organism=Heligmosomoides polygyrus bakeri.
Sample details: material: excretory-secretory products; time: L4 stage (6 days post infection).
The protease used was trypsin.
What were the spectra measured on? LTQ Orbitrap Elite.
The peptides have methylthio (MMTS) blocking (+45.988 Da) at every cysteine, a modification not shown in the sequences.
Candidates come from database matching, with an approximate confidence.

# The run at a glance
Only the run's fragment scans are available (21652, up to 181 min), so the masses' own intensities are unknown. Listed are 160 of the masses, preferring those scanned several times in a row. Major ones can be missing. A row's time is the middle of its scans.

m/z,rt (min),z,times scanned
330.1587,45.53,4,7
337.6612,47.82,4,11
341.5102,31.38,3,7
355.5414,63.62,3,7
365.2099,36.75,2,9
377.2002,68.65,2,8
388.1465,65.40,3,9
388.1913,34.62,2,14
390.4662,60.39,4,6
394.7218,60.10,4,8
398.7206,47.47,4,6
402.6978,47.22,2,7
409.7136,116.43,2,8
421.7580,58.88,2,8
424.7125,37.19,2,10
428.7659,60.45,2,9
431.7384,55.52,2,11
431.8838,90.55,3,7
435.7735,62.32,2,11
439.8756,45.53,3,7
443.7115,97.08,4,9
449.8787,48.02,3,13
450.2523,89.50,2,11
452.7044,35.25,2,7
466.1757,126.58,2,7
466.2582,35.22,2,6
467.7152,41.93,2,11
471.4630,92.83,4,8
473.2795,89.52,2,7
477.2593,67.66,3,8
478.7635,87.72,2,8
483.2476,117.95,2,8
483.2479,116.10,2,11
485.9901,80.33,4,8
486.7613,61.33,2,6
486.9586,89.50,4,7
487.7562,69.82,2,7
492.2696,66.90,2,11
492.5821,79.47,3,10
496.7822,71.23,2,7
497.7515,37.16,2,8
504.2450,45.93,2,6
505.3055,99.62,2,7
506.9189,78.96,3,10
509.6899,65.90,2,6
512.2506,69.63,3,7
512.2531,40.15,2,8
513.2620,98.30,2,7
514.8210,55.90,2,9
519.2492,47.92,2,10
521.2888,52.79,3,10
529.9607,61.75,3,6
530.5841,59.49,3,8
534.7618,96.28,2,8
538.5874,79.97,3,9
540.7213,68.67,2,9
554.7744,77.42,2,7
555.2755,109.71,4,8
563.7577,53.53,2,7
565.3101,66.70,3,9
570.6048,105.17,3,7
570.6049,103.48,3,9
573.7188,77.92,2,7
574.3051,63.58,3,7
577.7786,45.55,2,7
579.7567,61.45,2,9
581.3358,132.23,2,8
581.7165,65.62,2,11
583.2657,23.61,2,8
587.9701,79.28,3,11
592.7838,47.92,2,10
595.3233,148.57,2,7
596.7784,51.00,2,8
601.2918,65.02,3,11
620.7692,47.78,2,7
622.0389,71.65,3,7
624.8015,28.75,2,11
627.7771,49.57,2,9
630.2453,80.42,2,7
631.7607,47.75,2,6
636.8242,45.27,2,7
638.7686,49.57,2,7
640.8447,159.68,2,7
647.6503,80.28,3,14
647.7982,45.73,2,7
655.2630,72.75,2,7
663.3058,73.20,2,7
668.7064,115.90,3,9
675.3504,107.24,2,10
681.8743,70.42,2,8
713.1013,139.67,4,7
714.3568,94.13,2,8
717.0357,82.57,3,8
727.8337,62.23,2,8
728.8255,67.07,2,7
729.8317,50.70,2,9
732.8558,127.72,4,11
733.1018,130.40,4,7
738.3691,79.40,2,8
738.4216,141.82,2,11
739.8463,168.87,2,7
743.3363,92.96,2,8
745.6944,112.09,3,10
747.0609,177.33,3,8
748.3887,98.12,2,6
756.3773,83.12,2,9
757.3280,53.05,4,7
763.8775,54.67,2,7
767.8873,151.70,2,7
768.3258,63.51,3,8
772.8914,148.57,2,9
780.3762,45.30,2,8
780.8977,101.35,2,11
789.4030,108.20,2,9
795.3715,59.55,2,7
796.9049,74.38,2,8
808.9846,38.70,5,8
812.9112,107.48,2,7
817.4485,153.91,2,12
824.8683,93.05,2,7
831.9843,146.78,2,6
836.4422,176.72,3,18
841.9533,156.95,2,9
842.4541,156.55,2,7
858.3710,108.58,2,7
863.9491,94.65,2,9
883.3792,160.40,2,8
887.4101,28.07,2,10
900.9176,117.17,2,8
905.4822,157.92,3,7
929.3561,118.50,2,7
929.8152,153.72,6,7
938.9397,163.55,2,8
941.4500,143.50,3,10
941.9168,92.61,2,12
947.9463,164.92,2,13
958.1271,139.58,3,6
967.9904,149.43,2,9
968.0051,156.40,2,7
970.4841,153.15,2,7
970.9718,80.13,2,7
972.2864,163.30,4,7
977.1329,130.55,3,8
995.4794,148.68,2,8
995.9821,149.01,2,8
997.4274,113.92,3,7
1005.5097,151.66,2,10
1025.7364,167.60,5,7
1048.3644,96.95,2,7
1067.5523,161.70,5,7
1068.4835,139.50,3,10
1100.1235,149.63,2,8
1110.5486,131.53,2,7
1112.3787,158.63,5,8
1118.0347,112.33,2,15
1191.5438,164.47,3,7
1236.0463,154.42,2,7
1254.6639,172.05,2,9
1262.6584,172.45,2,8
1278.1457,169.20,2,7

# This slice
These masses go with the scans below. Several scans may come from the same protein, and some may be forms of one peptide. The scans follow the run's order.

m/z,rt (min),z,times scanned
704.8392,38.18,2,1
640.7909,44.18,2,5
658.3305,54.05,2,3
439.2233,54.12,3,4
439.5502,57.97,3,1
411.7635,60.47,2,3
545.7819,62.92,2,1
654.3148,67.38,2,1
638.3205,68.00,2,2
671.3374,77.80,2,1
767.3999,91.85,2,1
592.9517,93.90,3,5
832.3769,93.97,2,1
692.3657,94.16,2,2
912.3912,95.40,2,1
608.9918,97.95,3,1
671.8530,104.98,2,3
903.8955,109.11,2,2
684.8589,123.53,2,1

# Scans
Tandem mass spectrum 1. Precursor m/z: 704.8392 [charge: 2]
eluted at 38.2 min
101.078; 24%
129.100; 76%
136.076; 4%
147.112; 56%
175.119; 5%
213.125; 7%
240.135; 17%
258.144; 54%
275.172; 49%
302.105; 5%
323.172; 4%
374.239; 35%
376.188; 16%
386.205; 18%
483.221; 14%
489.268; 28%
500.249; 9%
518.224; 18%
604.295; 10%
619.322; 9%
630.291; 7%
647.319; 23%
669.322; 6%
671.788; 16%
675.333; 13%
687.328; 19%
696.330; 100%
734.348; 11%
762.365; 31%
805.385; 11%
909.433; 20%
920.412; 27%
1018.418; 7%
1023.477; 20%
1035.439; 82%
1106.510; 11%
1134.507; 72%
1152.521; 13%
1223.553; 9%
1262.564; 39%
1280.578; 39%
Hits: {"KGAENFSADDVQK": "almost certain"}
Annotated peaks: y1 (147.112) | b3-NH3 (240.135) | y2-NH3 (258.144) | y2 (275.172) | y3 (374.239) | b4 (386.205) | b5-NH3 (483.221) | y4 (489.268) | b5 (500.249) | b10^2 (518.224) | y5 (604.295) | a6 (619.322) | b6-NH3 (630.291) | b6 (647.319) | y6 (675.333) | p-NH3^2 (696.330) | b7 (734.348) | y7 (762.365) | b8 (805.385) | y8 (909.433) | b9 (920.412) | b10-NH3 (1018.418) | y9 (1023.477) | b10 (1035.439) | a11 (1106.510) | b11 (1134.507) | y10 (1152.521) | y11 (1223.553) | b12 (1262.564) | y12 (1280.578)

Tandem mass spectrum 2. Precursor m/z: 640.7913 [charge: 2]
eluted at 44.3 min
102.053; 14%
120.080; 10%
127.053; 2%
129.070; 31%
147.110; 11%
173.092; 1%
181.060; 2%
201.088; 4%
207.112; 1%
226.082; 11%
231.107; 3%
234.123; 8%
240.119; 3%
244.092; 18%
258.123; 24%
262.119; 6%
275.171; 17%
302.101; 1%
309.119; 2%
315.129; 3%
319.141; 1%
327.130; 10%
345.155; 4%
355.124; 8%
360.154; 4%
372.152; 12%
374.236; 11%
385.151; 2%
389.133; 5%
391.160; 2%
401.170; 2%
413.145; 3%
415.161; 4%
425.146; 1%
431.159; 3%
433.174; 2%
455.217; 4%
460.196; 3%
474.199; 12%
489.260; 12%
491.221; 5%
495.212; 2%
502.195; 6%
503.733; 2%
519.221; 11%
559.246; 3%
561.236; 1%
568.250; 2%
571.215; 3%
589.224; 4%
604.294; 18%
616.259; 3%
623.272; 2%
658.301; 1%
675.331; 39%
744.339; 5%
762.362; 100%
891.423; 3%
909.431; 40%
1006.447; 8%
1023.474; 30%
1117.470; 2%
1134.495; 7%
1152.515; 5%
Compared with scan 1, this peptide measures about 128.10 Da lighter. Shared peaks include scan 1's y2, y3, y5, y6, y7, y8, y9 and y10. Moved by the same mass: scan 1's b5 to 372.152 (b4 here), b6 to 519.221 (b5 here).
Hits: {"GAENFSADDVQK": "almost certain"}
Annotated peaks: imm. E (102.053) | imm. F (120.080) | y1 (147.110) | int AE-CO (173.092) | int AE (201.088) | int EN-H2O (226.082) | int NF-CO (234.123) | int EN (244.092) | int NF (262.119) | y2 (275.171) | int AEN (315.129) | b4-NH3 (355.124) | b4 (372.152) | y3 (374.236) | int SADD (389.133) | int ENF (391.160) | y8^2 (455.217) | a5 (491.221) | b5-NH3 (502.195) | y9-NH3^2 (503.733) | b5 (519.221) | y10-NH3^2 (568.250) | b6-NH3 (589.224) | y5 (604.294) | y6-NH3 (658.301) | y6 (675.331) | y7 (762.362) | y8-H2O (891.423) | y8 (909.431) | y9-NH3 (1006.447) | y9 (1023.474) | y10-H2O (1134.495) | y10 (1152.515)

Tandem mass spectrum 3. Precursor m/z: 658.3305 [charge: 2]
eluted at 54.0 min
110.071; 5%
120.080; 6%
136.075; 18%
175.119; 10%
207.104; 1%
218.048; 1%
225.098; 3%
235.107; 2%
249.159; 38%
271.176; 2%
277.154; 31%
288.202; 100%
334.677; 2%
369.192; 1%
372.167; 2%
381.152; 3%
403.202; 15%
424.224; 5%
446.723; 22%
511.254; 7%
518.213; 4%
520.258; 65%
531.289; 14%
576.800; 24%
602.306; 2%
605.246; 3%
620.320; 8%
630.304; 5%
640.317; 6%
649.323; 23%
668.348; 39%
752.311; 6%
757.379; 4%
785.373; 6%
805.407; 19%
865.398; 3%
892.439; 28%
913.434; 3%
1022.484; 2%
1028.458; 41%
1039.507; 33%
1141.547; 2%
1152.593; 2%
Hits: {"YLFSHHQDLR": "almost certain"}
Annotated peaks: imm. H (110.071) | imm. F (120.080) | imm. Y (136.075) | y1 (175.119) | int SH (225.098) | int FS (235.107) | a2 (249.159) | y2-NH3 (271.176) | b2 (277.154) | y2 (288.202) | y5^2 (334.677) | int FSH (372.167) | int HQD (381.152) | y6^2 (403.202) | b3 (424.224) | y7^2 (446.723) | b4 (511.254) | int HHQD (518.213) | y8^2 (520.258) | y4 (531.289) | y9^2 (576.800) | b5-H2O (630.304) | p-H2O^2 (649.323) | y5 (668.348) | a6 (757.379) | b6 (785.373) | y6 (805.407) | y7 (892.439) | b7 (913.434) | y8-NH3 (1022.484) | b8 (1028.458) | y8 (1039.507) | b9 (1141.547) | y9 (1152.593)

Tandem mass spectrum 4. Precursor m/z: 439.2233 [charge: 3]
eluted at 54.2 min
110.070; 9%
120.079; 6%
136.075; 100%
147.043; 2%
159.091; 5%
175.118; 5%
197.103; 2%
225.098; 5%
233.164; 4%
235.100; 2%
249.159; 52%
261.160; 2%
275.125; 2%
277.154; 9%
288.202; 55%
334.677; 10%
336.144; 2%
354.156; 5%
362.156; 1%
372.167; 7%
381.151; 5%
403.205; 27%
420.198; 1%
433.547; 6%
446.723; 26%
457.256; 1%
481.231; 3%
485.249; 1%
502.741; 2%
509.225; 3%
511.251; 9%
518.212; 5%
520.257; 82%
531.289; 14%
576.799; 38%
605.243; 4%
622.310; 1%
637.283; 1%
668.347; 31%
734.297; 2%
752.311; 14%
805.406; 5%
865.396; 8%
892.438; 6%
Same neutral mass as scan 3, in a different charge state and at about the same time. Recurring here: scan 3's y5, y5^2, y6, y6^2, y7, y7^2, y8^2 and y9^2.
Hits: {"YLFSHHQDLR": "almost certain"}
Annotated peaks: imm. H (110.070) | imm. F (120.079) | imm. Y (136.075) | y1 (175.118) | int SH-CO (197.103) | int SH (225.098) | int LF-CO (233.164) | a2 (249.159) | int LF (261.160) | int HH (275.125) | b2 (277.154) | y2 (288.202) | y5^2 (334.677) | int FSH-H2O (354.156) | int SHH (362.156) | int FSH (372.167) | int HQD (381.151) | y6^2 (403.205) | p-NH3^3 (433.547) | y7^2 (446.723) | int LFSH (485.249) | int FSHH (509.225) | b4 (511.251) | int HHQD (518.212) | y8^2 (520.257) | y4 (531.289) | y9^2 (576.799) | y5 (668.347) | y6 (805.406) | y7 (892.438)

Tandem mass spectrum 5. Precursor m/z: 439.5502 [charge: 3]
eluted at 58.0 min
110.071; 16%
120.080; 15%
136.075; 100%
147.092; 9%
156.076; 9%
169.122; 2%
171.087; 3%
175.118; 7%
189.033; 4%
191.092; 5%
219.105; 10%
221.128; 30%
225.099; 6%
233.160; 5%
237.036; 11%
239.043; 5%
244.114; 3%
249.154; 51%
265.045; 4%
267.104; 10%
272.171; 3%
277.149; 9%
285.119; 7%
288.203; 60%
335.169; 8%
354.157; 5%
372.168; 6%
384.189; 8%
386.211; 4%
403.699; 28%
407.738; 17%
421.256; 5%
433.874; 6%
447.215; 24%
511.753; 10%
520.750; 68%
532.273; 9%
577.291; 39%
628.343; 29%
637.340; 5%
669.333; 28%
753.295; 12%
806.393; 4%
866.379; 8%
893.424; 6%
Relative to scan 4, this peptide measures about 0.98 Da heavier. Shared peaks include scan 4's y1 and y2. Shifted by that mass, divided by the ion's charge: that scan's y4 to 532.273, y5 to 669.333, y5^2 to 335.169, y6 to 806.393, y6^2 to 403.699.
Hits: {"YLFSHHQ[+0.9840]DLR": "almost certain"}
Annotated peaks: imm. H (110.071) | imm. F (120.080) | imm. Y (136.075) | y1 (175.118) | int SH (225.099) | y2 (288.203) | y5^2 (335.169) | int FSH-H2O (354.157) | int FSH (372.168) | b6-H2O^2 (384.189) | y6^2 (403.699) | p-NH3^3 (433.874) | y7^2 (447.215) | y8^2 (520.750) | y4 (532.273) | y9^2 (577.291) | y5 (669.333) | y6 (806.393) | y7 (893.424)

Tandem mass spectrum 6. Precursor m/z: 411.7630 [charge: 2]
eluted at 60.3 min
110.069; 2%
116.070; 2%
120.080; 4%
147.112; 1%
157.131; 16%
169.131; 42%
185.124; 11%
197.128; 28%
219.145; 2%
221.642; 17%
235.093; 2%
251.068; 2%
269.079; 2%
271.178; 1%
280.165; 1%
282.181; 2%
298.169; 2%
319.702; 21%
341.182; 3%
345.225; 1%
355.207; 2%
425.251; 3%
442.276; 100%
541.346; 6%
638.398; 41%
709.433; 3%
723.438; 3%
Hits: {"LAPVPLGR": "almost certain"}
Annotated peaks: a2 (157.131) | int PV (197.128) | y4^2 (221.642) | y5^2 (271.178) | b3 (282.181) | y6^2 (319.702) | y3 (345.225) | y4-NH3 (425.251) | y4 (442.276) | y5 (541.346) | y6 (638.398) | y7 (709.433)

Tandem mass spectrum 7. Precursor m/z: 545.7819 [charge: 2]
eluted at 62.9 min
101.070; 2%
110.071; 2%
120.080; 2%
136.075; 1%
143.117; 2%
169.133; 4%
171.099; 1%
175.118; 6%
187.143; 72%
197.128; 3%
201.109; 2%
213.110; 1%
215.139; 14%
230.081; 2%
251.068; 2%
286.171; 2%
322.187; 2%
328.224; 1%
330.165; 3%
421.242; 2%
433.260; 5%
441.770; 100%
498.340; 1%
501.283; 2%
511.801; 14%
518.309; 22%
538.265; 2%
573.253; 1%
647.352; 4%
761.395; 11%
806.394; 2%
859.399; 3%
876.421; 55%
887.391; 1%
Hits: {"TIDNEPVFR": "almost certain"}
Annotated peaks: imm. F (120.080) | y1 (175.118) | a2 (187.143) | b2-H2O (197.128) | b2 (215.139) | y2 (322.187) | b3 (330.165) | y4-NH3 (501.283) | y4 (518.309) | b5 (573.253) | y5 (647.352) | y6 (761.395) | y7-NH3 (859.399) | y7 (876.421)

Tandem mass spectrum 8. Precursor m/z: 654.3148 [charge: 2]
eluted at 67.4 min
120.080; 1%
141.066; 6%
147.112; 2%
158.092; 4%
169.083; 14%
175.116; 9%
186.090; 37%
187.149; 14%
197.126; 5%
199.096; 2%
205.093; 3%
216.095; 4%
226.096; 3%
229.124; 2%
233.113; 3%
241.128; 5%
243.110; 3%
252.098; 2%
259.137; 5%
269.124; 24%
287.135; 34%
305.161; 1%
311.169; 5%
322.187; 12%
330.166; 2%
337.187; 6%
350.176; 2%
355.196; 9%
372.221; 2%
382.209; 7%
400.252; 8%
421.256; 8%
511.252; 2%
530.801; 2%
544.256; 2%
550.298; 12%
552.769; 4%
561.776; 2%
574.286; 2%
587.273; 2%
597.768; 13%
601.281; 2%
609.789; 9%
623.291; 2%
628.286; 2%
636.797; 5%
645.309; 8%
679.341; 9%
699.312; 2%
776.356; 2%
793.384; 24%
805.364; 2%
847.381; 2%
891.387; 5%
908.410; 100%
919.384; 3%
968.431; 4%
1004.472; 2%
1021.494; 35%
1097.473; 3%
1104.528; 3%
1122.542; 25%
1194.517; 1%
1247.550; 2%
Hits: {"ANTIDNEEVFR": "almost certain"}
Annotated peaks: imm. F (120.080) | a2 (158.092) | b2 (186.090) | a3 (259.137) | b3-H2O (269.124) | b3 (287.135) | y2-NH3 (305.161) | y2 (322.187) | int TID (330.166) | b4-H2O (382.209) | y3 (421.256) | y8^2 (511.252) | y4 (550.298) | y9-H2O^2 (552.769) | y9^2 (561.776) | y10-H2O^2 (609.789) | p-H2O^2 (645.309) | y5 (679.341) | y6-NH3 (776.356) | y6 (793.384) | y7-NH3 (891.387) | y7 (908.410) | b9-H2O (968.431) | y8-NH3 (1004.472) | y8 (1021.494) | y9-H2O (1104.528) | y9 (1122.542)

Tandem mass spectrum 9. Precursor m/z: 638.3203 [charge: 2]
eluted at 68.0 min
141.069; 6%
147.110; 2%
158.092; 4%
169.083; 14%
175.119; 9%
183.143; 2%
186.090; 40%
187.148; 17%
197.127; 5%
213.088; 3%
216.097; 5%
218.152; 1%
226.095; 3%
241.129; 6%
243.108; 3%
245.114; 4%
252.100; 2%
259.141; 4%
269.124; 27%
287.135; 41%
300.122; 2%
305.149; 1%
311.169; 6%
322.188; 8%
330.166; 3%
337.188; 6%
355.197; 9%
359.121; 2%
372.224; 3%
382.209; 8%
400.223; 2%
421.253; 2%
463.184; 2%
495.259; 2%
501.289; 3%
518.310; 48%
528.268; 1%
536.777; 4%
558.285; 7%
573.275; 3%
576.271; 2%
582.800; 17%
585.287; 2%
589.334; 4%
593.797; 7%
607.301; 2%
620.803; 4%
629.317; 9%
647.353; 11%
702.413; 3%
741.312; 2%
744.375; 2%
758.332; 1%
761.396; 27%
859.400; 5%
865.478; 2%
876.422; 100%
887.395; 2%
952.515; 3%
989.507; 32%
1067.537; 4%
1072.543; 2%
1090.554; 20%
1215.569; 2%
Relative to scan 7, the neutral mass is about 185.08 Da heavier. Shared peaks include that scan's y1, y2, y4, y5, y6 and y7. Shifted by that mass: that scan's b2 to 400.223 (b4 here), b5 to 758.332 (b7 here).
Hits: {"ANTIDNEPVFR": "almost certain"}
Annotated peaks: a2 (158.092) | y1 (175.119) | b2 (186.090) | int PV (197.127) | int NT (216.097) | a3 (259.141) | b3-H2O (269.124) | b3 (287.135) | y2 (322.188) | int TID (330.166) | int DNE (359.121) | a4 (372.224) | b4-H2O (382.209) | b4 (400.223) | y3 (421.253) | y8^2 (495.259) | y4 (518.310) | y9-H2O^2 (536.777) | y10-H2O^2 (593.797) | p-H2O^2 (629.317) | y5 (647.353) | b7-NH3 (741.312) | y6-NH3 (744.375) | b7 (758.332) | y6 (761.396) | y7-NH3 (859.400) | y7 (876.422) | y8 (989.507) | y9-H2O (1072.543) | y9 (1090.554)

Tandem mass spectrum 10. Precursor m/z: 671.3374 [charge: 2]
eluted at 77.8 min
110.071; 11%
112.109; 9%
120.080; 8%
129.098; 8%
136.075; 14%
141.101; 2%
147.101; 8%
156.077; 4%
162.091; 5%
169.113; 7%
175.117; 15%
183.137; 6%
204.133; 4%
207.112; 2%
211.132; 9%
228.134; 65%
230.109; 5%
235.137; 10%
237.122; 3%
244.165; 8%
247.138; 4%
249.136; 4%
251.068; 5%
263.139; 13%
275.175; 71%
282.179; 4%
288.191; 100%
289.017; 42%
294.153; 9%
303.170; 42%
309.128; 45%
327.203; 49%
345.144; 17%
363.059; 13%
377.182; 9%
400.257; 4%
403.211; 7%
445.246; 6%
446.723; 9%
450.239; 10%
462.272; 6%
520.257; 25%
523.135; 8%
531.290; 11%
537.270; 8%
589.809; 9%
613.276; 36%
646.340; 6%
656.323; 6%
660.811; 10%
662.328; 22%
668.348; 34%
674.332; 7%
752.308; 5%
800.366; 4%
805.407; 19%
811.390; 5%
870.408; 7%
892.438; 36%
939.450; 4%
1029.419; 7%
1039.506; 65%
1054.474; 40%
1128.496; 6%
Hits: {"[+26.0157]-YLFSHHQDLR": "about even"}
Annotated peaks: imm. H (110.071) | imm. F (120.080) | imm. Y (136.075) | a1 (162.091) | y1 (175.117) | a2 (275.175) | b2 (303.170) | y6^2 (403.211) | y7^2 (446.723) | b3 (450.239) | y8^2 (520.257) | y4 (531.290) | b4 (537.270) | a5 (646.340) | b5-H2O (656.323) | p-H2O^2 (662.328) | y5 (668.348) | b5 (674.332) | y6 (805.407) | b6 (811.390) | y7 (892.438) | b7 (939.450) | y8 (1039.506) | b8 (1054.474)

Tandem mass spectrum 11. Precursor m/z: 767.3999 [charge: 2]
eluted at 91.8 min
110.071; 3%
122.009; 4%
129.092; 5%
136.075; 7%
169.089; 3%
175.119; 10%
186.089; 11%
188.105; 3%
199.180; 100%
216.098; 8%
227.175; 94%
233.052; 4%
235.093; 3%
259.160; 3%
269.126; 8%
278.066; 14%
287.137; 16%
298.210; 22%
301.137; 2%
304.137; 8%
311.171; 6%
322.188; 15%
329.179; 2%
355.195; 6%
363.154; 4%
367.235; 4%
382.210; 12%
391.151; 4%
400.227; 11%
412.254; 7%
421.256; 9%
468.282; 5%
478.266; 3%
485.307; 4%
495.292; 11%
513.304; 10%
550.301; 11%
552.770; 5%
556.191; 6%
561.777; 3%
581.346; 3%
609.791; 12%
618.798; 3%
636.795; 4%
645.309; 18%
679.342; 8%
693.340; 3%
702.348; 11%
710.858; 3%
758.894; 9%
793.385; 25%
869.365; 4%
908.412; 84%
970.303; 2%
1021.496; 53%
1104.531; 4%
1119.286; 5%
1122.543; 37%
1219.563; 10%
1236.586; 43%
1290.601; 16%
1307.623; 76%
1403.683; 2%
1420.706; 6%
Relative to scan 8, the neutral mass is about 226.17 Da heavier. The peaks in common include that scan's y3, y4, y5, y6, y7, y8, y9 and y9^2. Shifted by that mass: that scan's b2 to 412.254 (b4 here), b3 to 513.304 (b5 here).
Hits: {"ILANTIDNEEVFR": "almost certain"}
Annotated peaks: y1 (175.119) | int AN (186.089) | int NT-CO (188.105) | a2 (199.180) | int NT (216.098) | b2 (227.175) | int ANT-H2O (269.126) | int ANT (287.137) | b3 (298.210) | y2 (322.188) | b4 (412.254) | y3 (421.256) | a5 (485.307) | b5-H2O (495.292) | b5 (513.304) | y4 (550.301) | y9-H2O^2 (552.770) | y9^2 (561.777) | y10-H2O^2 (609.791) | y10^2 (618.798) | y11-H2O^2 (645.309) | y5 (679.342) | y12-NH3^2 (702.348) | y12^2 (710.858) | y6 (793.385) | y7 (908.412) | y8 (1021.496) | y9-H2O (1104.531) | y9 (1122.543) | y10-NH3 (1219.563) | y10 (1236.586) | y11-NH3 (1290.601) | y11 (1307.623) | y12-NH3 (1403.683) | y12 (1420.706)

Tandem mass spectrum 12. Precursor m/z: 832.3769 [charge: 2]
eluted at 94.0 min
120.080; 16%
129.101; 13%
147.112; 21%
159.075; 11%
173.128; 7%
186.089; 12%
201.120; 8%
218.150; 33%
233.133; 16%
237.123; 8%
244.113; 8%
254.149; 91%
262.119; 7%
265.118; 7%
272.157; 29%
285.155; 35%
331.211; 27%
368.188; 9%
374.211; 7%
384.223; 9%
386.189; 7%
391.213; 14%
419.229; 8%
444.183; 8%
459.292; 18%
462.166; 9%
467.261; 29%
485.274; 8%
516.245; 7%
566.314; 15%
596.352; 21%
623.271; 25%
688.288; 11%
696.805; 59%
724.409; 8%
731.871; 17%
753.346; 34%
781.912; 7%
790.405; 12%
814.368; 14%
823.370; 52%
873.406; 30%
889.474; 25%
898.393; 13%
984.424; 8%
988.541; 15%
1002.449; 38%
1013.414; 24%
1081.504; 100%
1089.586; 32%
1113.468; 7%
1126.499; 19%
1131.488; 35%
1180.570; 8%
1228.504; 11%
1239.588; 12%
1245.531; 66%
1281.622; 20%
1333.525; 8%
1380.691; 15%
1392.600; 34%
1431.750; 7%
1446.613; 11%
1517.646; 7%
Hits: {"GTLFNEECQHQLAK": "highly likely"}
Annotated peaks: imm. F (120.080) | y1-H2O (129.101) | y1 (147.112) | b2 (159.075) | y2 (218.150) | b3-H2O (254.149) | int FN (262.119) | b3 (272.157) | b4 (419.229) | y4 (459.292) | b5-NH3 (516.245) | y5 (596.352) | y10^2 (623.271) | y11-NH3^2 (688.288) | y11^2 (696.805) | y6 (724.409) | y12^2 (753.346) | p-H2O^2 (823.370) | y7 (873.406) | y8 (1002.449) | y9 (1131.488) | y10-NH3 (1228.504) | y10 (1245.531) | b11 (1333.525) | y11 (1392.600) | b12 (1446.613) | b13 (1517.646)

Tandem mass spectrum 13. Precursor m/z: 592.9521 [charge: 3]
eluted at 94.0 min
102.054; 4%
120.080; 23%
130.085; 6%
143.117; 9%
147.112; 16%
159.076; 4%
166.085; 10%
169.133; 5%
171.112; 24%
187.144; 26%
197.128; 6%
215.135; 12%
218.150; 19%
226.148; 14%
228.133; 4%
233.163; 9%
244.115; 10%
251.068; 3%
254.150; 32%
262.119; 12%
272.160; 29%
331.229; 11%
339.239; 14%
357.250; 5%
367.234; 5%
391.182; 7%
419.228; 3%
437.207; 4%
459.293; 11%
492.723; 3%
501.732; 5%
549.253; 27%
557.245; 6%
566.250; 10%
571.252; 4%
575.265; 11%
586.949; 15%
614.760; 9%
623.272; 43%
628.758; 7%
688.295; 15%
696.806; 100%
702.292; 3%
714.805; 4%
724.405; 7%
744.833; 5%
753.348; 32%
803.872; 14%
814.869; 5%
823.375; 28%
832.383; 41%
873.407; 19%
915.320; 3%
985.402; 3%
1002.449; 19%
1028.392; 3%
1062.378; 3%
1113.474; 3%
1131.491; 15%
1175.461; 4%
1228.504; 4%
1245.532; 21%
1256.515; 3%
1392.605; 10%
Relative to scan 12, this peptide measures about 113.10 Da heavier. Recurring here: scan 12's y7, y8, y9, y10, y10^2, y11, y11^2 and y12^2.
Hits: {"LGTLFNEECQHQLAK": "almost certain"}
Annotated peaks: imm. E (102.054) | imm. F (120.080) | y1-NH3 (130.085) | a2 (143.117) | y1 (147.112) | int GT (159.076) | b2 (171.112) | y2 (218.150) | b3-H2O (254.150) | int FN (262.119) | b3 (272.160) | b4-H2O (367.234) | int GTLF (419.228) | y7^2 (437.207) | y4 (459.293) | y8-H2O^2 (492.723) | y8^2 (501.732) | y9-H2O^2 (557.245) | y9^2 (566.250) | p-H2O^3 (586.949) | y10-NH3^2 (614.760) | y10^2 (623.272) | y11-NH3^2 (688.295) | y11^2 (696.806) | b12-H2O^2 (714.805) | y6 (724.405) | y12-NH3^2 (744.833) | y12^2 (753.348) | y13^2 (803.872) | y14-H2O^2 (823.375) | y14^2 (832.383) | y7 (873.407) | y8 (1002.449) | y9-H2O (1113.474) | y9 (1131.491) | y10-NH3 (1228.504) | y10 (1245.532) | y11 (1392.605)

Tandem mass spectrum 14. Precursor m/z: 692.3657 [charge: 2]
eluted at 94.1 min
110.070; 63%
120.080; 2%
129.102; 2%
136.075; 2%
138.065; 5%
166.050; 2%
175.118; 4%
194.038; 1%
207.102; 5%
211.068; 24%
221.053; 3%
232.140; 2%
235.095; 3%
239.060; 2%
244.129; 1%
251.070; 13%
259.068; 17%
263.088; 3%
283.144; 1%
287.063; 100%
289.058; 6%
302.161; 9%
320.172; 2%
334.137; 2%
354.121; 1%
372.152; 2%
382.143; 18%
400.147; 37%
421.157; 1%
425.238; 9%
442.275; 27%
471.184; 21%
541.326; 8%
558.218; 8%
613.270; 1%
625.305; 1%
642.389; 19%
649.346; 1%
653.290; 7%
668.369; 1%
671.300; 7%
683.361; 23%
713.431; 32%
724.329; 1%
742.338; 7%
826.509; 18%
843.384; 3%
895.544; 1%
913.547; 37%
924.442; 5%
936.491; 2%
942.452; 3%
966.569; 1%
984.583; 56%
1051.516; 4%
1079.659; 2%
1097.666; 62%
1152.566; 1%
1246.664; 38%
Hits: {"HCIASLATVPLGR": "almost certain"}
Annotated peaks: imm. H (110.070) | y1 (175.118) | y2 (232.140) | int CI-CO (235.095) | a2 (259.068) | int CI (263.088) | b2 (287.063) | a3 (372.152) | b3 (400.147) | int CIAS (421.157) | y4 (442.275) | b4 (471.184) | b5 (558.218) | y6 (642.389) | b6-H2O (653.290) | b6 (671.300) | p-H2O^2 (683.361) | y7 (713.431) | b7-H2O (724.329) | b7 (742.338) | y8 (826.509) | b8 (843.384) | y9-H2O (895.544) | y9 (913.547) | b9-H2O (924.442) | b9 (942.452) | y10-H2O (966.569) | y10 (984.583) | y11-H2O (1079.659) | y11 (1097.666) | y12 (1246.664)

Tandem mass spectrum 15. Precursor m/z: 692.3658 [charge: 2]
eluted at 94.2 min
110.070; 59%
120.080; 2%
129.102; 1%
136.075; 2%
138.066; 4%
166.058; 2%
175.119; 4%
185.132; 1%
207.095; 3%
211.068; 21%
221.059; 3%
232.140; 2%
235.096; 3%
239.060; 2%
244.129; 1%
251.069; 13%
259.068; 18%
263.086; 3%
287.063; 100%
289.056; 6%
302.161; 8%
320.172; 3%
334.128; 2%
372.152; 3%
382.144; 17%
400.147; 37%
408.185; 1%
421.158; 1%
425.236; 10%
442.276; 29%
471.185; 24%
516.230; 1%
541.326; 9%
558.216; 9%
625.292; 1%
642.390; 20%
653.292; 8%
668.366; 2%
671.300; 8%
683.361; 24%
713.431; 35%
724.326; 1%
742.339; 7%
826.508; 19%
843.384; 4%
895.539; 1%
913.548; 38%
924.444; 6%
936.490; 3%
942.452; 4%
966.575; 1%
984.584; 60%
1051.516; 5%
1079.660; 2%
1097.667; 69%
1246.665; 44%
Same precursor as scan 14 and at about the same time. Shared peaks include that scan's y4, y6, y7, y8, y9, y10, y11 and y12.
Hits: {"HCIASLATVPLGR": "almost certain"}
Annotated peaks: imm. H (110.070) | y1 (175.119) | y2 (232.140) | a2 (259.068) | int CI (263.086) | b2 (287.063) | int CIA (334.128) | a3 (372.152) | b3 (400.147) | int CIAS (421.158) | y4 (442.276) | b4 (471.185) | b5 (558.216) | y6 (642.390) | b6-H2O (653.292) | b6 (671.300) | p-H2O^2 (683.361) | y7 (713.431) | b7-H2O (724.326) | b7 (742.339) | y8 (826.508) | b8 (843.384) | y9-H2O (895.539) | y9 (913.548) | b9-H2O (924.444) | b9 (942.452) | y10-H2O (966.575) | y10 (984.584) | y11-H2O (1079.660) | y11 (1097.667) | y12 (1246.665)

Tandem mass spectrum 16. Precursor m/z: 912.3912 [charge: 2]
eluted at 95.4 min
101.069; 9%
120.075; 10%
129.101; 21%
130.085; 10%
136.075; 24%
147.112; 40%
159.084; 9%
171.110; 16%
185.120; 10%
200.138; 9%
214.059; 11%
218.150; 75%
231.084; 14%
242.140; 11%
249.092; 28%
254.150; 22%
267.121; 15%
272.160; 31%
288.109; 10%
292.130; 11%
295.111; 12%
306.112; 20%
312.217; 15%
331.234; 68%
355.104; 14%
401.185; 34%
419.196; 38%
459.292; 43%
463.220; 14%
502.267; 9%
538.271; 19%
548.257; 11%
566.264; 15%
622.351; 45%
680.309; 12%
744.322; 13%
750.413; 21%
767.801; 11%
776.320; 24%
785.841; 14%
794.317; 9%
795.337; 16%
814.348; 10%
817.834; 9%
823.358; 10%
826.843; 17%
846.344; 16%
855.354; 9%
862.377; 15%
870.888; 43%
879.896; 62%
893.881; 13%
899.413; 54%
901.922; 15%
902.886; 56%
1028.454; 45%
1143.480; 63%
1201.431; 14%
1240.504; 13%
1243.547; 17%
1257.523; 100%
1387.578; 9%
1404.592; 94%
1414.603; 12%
Hits: {"LGTM[+15.9949]FNDECQYQLAK selected as M+1": "almost certain"}
Annotated peaks: y1-H2O (129.101) | y1-NH3 (130.085) | imm. Y (136.075) | y1 (147.112) | b2 (171.110) | y2-H2O (200.138) | y2 (218.150) | int TM[+15.9949] (249.092) | b3-H2O (254.150) | b3 (272.160) | int QY (292.130) | int M[+15.9949]F (295.111) | int GTM[+15.9949] (306.112) | y3 (331.234) | b4-H2O (401.185) | b4 (419.196) | y4 (459.292) | b5-CH4SO (502.267) | a5 (538.271) | b5-H2O (548.257) | b5 (566.264) | y5 (622.351) | b6 (680.309) | y12-CH4SO^2 (744.322) | y6 (750.413) | y12-NH3^2 (767.801) | y12^2 (776.320) | b7 (795.337) | y13-H2O^2 (817.834) | y14-CH4SO^2 (823.358) | y13^2 (826.843) | y14-H2O^2 (846.344) | y14^2 (855.354) | p-CH4SO^2 (879.896) | y7 (899.413) | p-H2O^2 (902.886) | y8 (1028.454) | y9 (1143.480) | b10 (1201.431) | y10-NH3 (1240.504) | y10 (1257.523) | y11 (1404.592)

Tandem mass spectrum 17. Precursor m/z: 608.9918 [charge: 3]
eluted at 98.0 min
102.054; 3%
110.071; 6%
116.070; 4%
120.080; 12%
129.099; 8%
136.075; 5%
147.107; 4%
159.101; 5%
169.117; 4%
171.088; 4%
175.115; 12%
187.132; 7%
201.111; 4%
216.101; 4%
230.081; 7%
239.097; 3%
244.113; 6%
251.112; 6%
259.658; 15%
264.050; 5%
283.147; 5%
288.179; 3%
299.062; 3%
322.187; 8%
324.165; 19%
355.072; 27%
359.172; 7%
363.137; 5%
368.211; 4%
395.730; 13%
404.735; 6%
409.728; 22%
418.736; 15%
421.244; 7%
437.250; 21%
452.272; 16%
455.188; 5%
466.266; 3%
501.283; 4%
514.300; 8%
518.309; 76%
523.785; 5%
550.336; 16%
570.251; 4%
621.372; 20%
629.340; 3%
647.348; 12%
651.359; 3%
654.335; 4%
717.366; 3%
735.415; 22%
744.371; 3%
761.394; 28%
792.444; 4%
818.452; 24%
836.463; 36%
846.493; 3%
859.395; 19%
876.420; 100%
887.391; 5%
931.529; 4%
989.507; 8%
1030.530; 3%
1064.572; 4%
Relative to scan 9, the neutral mass is about 549.33 Da heavier. Shared peaks include that scan's y2, y4, y5, y6, y7 and y8. Shifted by that mass: scan 9's b2 to 735.415 (b7 here), b3 to 836.463 (b8 here).
Hits: {"SVHILANTIDNEPVFR": "almost certain"}
Annotated peaks: imm. E (102.054) | imm. H (110.071) | imm. F (120.080) | y4^2 (259.658) | y2 (322.187) | b3 (324.165) | b7^2 (368.211) | b8-H2O^2 (409.728) | b8^2 (418.736) | b4 (437.250) | y4-NH3 (501.283) | y4 (518.309) | b10-H2O^2 (523.785) | b5 (550.336) | b6 (621.372) | y5-H2O (629.340) | y5 (647.348) | b12^2 (654.335) | b7 (735.415) | y6-NH3 (744.371) | y6 (761.394) | b8-H2O (818.452) | b8 (836.463) | y7-NH3 (859.395) | y7 (876.420) | b9-H2O (931.529) | y8 (989.507) | b10 (1064.572)

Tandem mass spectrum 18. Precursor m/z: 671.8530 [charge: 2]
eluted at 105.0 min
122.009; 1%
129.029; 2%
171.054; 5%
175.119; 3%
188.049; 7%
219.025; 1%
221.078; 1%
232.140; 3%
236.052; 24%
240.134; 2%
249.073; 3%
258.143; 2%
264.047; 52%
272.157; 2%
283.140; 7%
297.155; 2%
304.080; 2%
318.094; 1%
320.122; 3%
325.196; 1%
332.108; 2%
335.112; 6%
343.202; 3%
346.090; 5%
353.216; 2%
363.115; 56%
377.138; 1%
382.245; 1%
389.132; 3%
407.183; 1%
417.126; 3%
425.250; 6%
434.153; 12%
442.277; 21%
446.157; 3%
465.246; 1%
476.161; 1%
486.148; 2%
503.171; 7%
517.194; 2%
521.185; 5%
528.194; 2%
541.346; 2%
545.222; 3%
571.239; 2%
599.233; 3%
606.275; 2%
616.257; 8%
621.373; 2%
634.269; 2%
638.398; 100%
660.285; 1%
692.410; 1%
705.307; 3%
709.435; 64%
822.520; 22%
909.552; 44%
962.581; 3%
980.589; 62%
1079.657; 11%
Against scan 6, the neutral mass is about 520.18 Da heavier. Recurring here: scan 6's y4, y5, y6 and y7.
Hits: {"NCVASLAPVPLGR": "almost certain"}
Annotated peaks: y1 (175.119) | int CV-CO (221.078) | y2 (232.140) | a2 (236.052) | int VAS-H2O (240.134) | int CV (249.073) | int VAS (258.143) | b2 (264.047) | b3-NH3 (346.090) | b3 (363.115) | b4-NH3 (417.126) | y4-NH3 (425.250) | b4 (434.153) | y4 (442.277) | b5-H2O (503.171) | b5 (521.185) | y5 (541.346) | a6 (606.275) | b6-H2O (616.257) | y6-NH3 (621.373) | b6 (634.269) | y6 (638.398) | y7-NH3 (692.410) | b7 (705.307) | y7 (709.435) | y8 (822.520) | y9 (909.552) | y10-H2O (962.581) | y10 (980.589) | y11 (1079.657)

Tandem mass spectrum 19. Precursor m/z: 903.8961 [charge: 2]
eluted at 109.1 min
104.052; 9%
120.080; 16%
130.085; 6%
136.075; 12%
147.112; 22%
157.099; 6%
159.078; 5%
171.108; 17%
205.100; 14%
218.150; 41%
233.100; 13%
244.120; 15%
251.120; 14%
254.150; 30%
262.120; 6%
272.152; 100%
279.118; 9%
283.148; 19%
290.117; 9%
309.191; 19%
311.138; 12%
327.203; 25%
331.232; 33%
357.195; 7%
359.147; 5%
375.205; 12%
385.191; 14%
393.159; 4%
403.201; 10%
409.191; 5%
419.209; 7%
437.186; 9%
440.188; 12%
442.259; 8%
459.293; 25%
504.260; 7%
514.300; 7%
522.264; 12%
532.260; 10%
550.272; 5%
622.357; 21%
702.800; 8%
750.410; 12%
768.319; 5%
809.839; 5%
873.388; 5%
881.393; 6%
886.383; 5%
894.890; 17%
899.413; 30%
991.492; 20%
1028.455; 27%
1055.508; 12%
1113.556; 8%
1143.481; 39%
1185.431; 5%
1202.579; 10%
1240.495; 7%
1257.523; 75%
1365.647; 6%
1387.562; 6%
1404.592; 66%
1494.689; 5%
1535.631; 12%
Hits: {"LGTMFNDECQYQLAK": "almost certain"}
Annotated peaks: imm. M (104.052) | imm. F (120.080) | y1-NH3 (130.085) | imm. Y (136.075) | y1 (147.112) | int GT (159.078) | y2 (218.150) | int MF-CO (251.120) | b3-H2O (254.150) | int FN (262.120) | int MF (279.118) | int GTM (290.117) | y3 (331.232) | a4 (375.205) | b4-H2O (385.191) | int MFN (393.159) | b4 (403.201) | int GTMF (437.186) | y4 (459.293) | b5-H2O (532.260) | b5 (550.272) | y5 (622.357) | y11^2 (702.800) | y6 (750.410) | y12^2 (768.319) | y13-H2O^2 (809.839) | p-H2O^2 (894.890) | y7 (899.413) | y8 (1028.455) | y9 (1143.481) | b10 (1185.431) | y10-NH3 (1240.495) | y10 (1257.523) | y11-NH3 (1387.562) | y11 (1404.592) | y12 (1535.631)

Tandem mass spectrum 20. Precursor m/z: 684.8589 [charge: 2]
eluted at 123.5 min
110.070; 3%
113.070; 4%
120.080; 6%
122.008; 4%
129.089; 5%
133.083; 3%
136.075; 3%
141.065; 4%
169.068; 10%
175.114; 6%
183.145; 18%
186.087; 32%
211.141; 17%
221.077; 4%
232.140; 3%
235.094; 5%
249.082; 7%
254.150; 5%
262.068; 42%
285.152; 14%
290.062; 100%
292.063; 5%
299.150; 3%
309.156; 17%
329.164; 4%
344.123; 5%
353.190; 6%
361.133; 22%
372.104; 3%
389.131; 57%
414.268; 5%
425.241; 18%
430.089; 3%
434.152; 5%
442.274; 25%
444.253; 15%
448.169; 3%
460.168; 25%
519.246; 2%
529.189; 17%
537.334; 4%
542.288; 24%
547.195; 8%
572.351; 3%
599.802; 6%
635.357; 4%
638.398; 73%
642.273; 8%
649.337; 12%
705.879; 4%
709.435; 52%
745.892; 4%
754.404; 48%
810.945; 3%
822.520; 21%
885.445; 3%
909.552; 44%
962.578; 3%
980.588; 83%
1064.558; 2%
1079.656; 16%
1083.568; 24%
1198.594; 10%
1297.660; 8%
Compared with scan 18, this peptide measures about 26.01 Da heavier. Recurring here: scan 18's y2, y4, y6, y7, y8, y9, y10 and y11. Moved by the same mass: scan 18's b2 to 290.062, b3 to 389.131, b4 to 460.168, b5 to 547.195.
Hits: {"[+26.0157]-NCVASLAPVPLGR": "highly likely"}
Annotated peaks: a1 (113.070) | b1 (141.065) | y2 (232.140) | a2 (262.068) | b2 (290.062) | a3 (361.133) | b3-NH3 (372.104) | b3 (389.131) | y4 (442.274) | b4 (460.168) | b5-H2O (529.189) | b5 (547.195) | y6 (638.398) | b6-H2O (642.273) | y7 (709.435) | y8 (822.520) | y9 (909.552) | y10-H2O (962.578) | y10 (980.588) | y11 (1079.656)

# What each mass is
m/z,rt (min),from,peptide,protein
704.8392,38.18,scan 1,KGAENFSADDVQK,GLOBIN domain-containing protein (A0A183GHQ6)
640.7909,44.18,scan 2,GAENFSADDVQK,GLOBIN domain-containing protein (A0A183GHQ6)
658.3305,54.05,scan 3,YLFSHHQDLR,GLOBIN domain-containing protein (A0A183GHQ6)
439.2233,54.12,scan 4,YLFSHHQDLR,GLOBIN domain-containing protein (A0A183GHQ6)
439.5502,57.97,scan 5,YLFSHHQ[+0.9840]DLR,GLOBIN domain-containing protein (A0A183GHQ6)
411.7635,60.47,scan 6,LAPVPLGR,GLOBIN domain-containing protein (A0A183GHQ6)
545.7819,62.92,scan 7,TIDNEPVFR,GLOBIN domain-containing protein (A0A183GHQ6)
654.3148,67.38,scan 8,ANTIDNEEVFR,a variant or close relative of GLOBIN domain-containing protein (A0A183GHQ6)
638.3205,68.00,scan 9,ANTIDNEPVFR,GLOBIN domain-containing protein (A0A183GHQ6)
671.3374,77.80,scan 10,[+26.0157]-YLFSHHQDLR (only a guess),"GLOBIN domain-containing protein (A0A183GHQ6), if the peptide is right"
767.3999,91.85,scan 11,ILANTIDNEEVFR,a variant or close relative of GLOBIN domain-containing protein (A0A183GHQ6)
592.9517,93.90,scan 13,LGTLFNEECQHQLAK,GLOBIN domain-containing protein (A0A183GHQ6)
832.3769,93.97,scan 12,GTLFNEECQHQLAK,GLOBIN domain-containing protein (A0A183GHQ6)
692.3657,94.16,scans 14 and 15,HCIASLATVPLGR,a variant or close relative of GLOBIN domain-containing protein (A0A183GHQ6)
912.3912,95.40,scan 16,LGTM[+15.9949]FNDECQYQLAK selected as M+1,a variant or close relative of GLOBIN domain-containing protein (A0A183GHQ6)
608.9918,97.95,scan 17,SVHILANTIDNEPVFR,GLOBIN domain-containing protein (A0A183GHQ6)
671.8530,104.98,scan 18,NCVASLAPVPLGR,GLOBIN domain-containing protein (A0A183GHQ6)
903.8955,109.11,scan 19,LGTMFNDECQYQLAK,a variant or close relative of GLOBIN domain-containing protein (A0A183GHQ6)
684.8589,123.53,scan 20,[+26.0157]-NCVASLAPVPLGR,GLOBIN domain-containing protein (A0A183GHQ6)

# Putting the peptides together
- Scans 1, 2, 3, 4, 5, 6, 7, 8, 9, 11, 12, 13, 14, 15, 16, 17, 18, 19 and 20: 14 peptides of GLOBIN domain-containing protein (HPBE_LOCUS22110, A0A183GHQ6) or of its close relatives. Scan 10 may belong here too.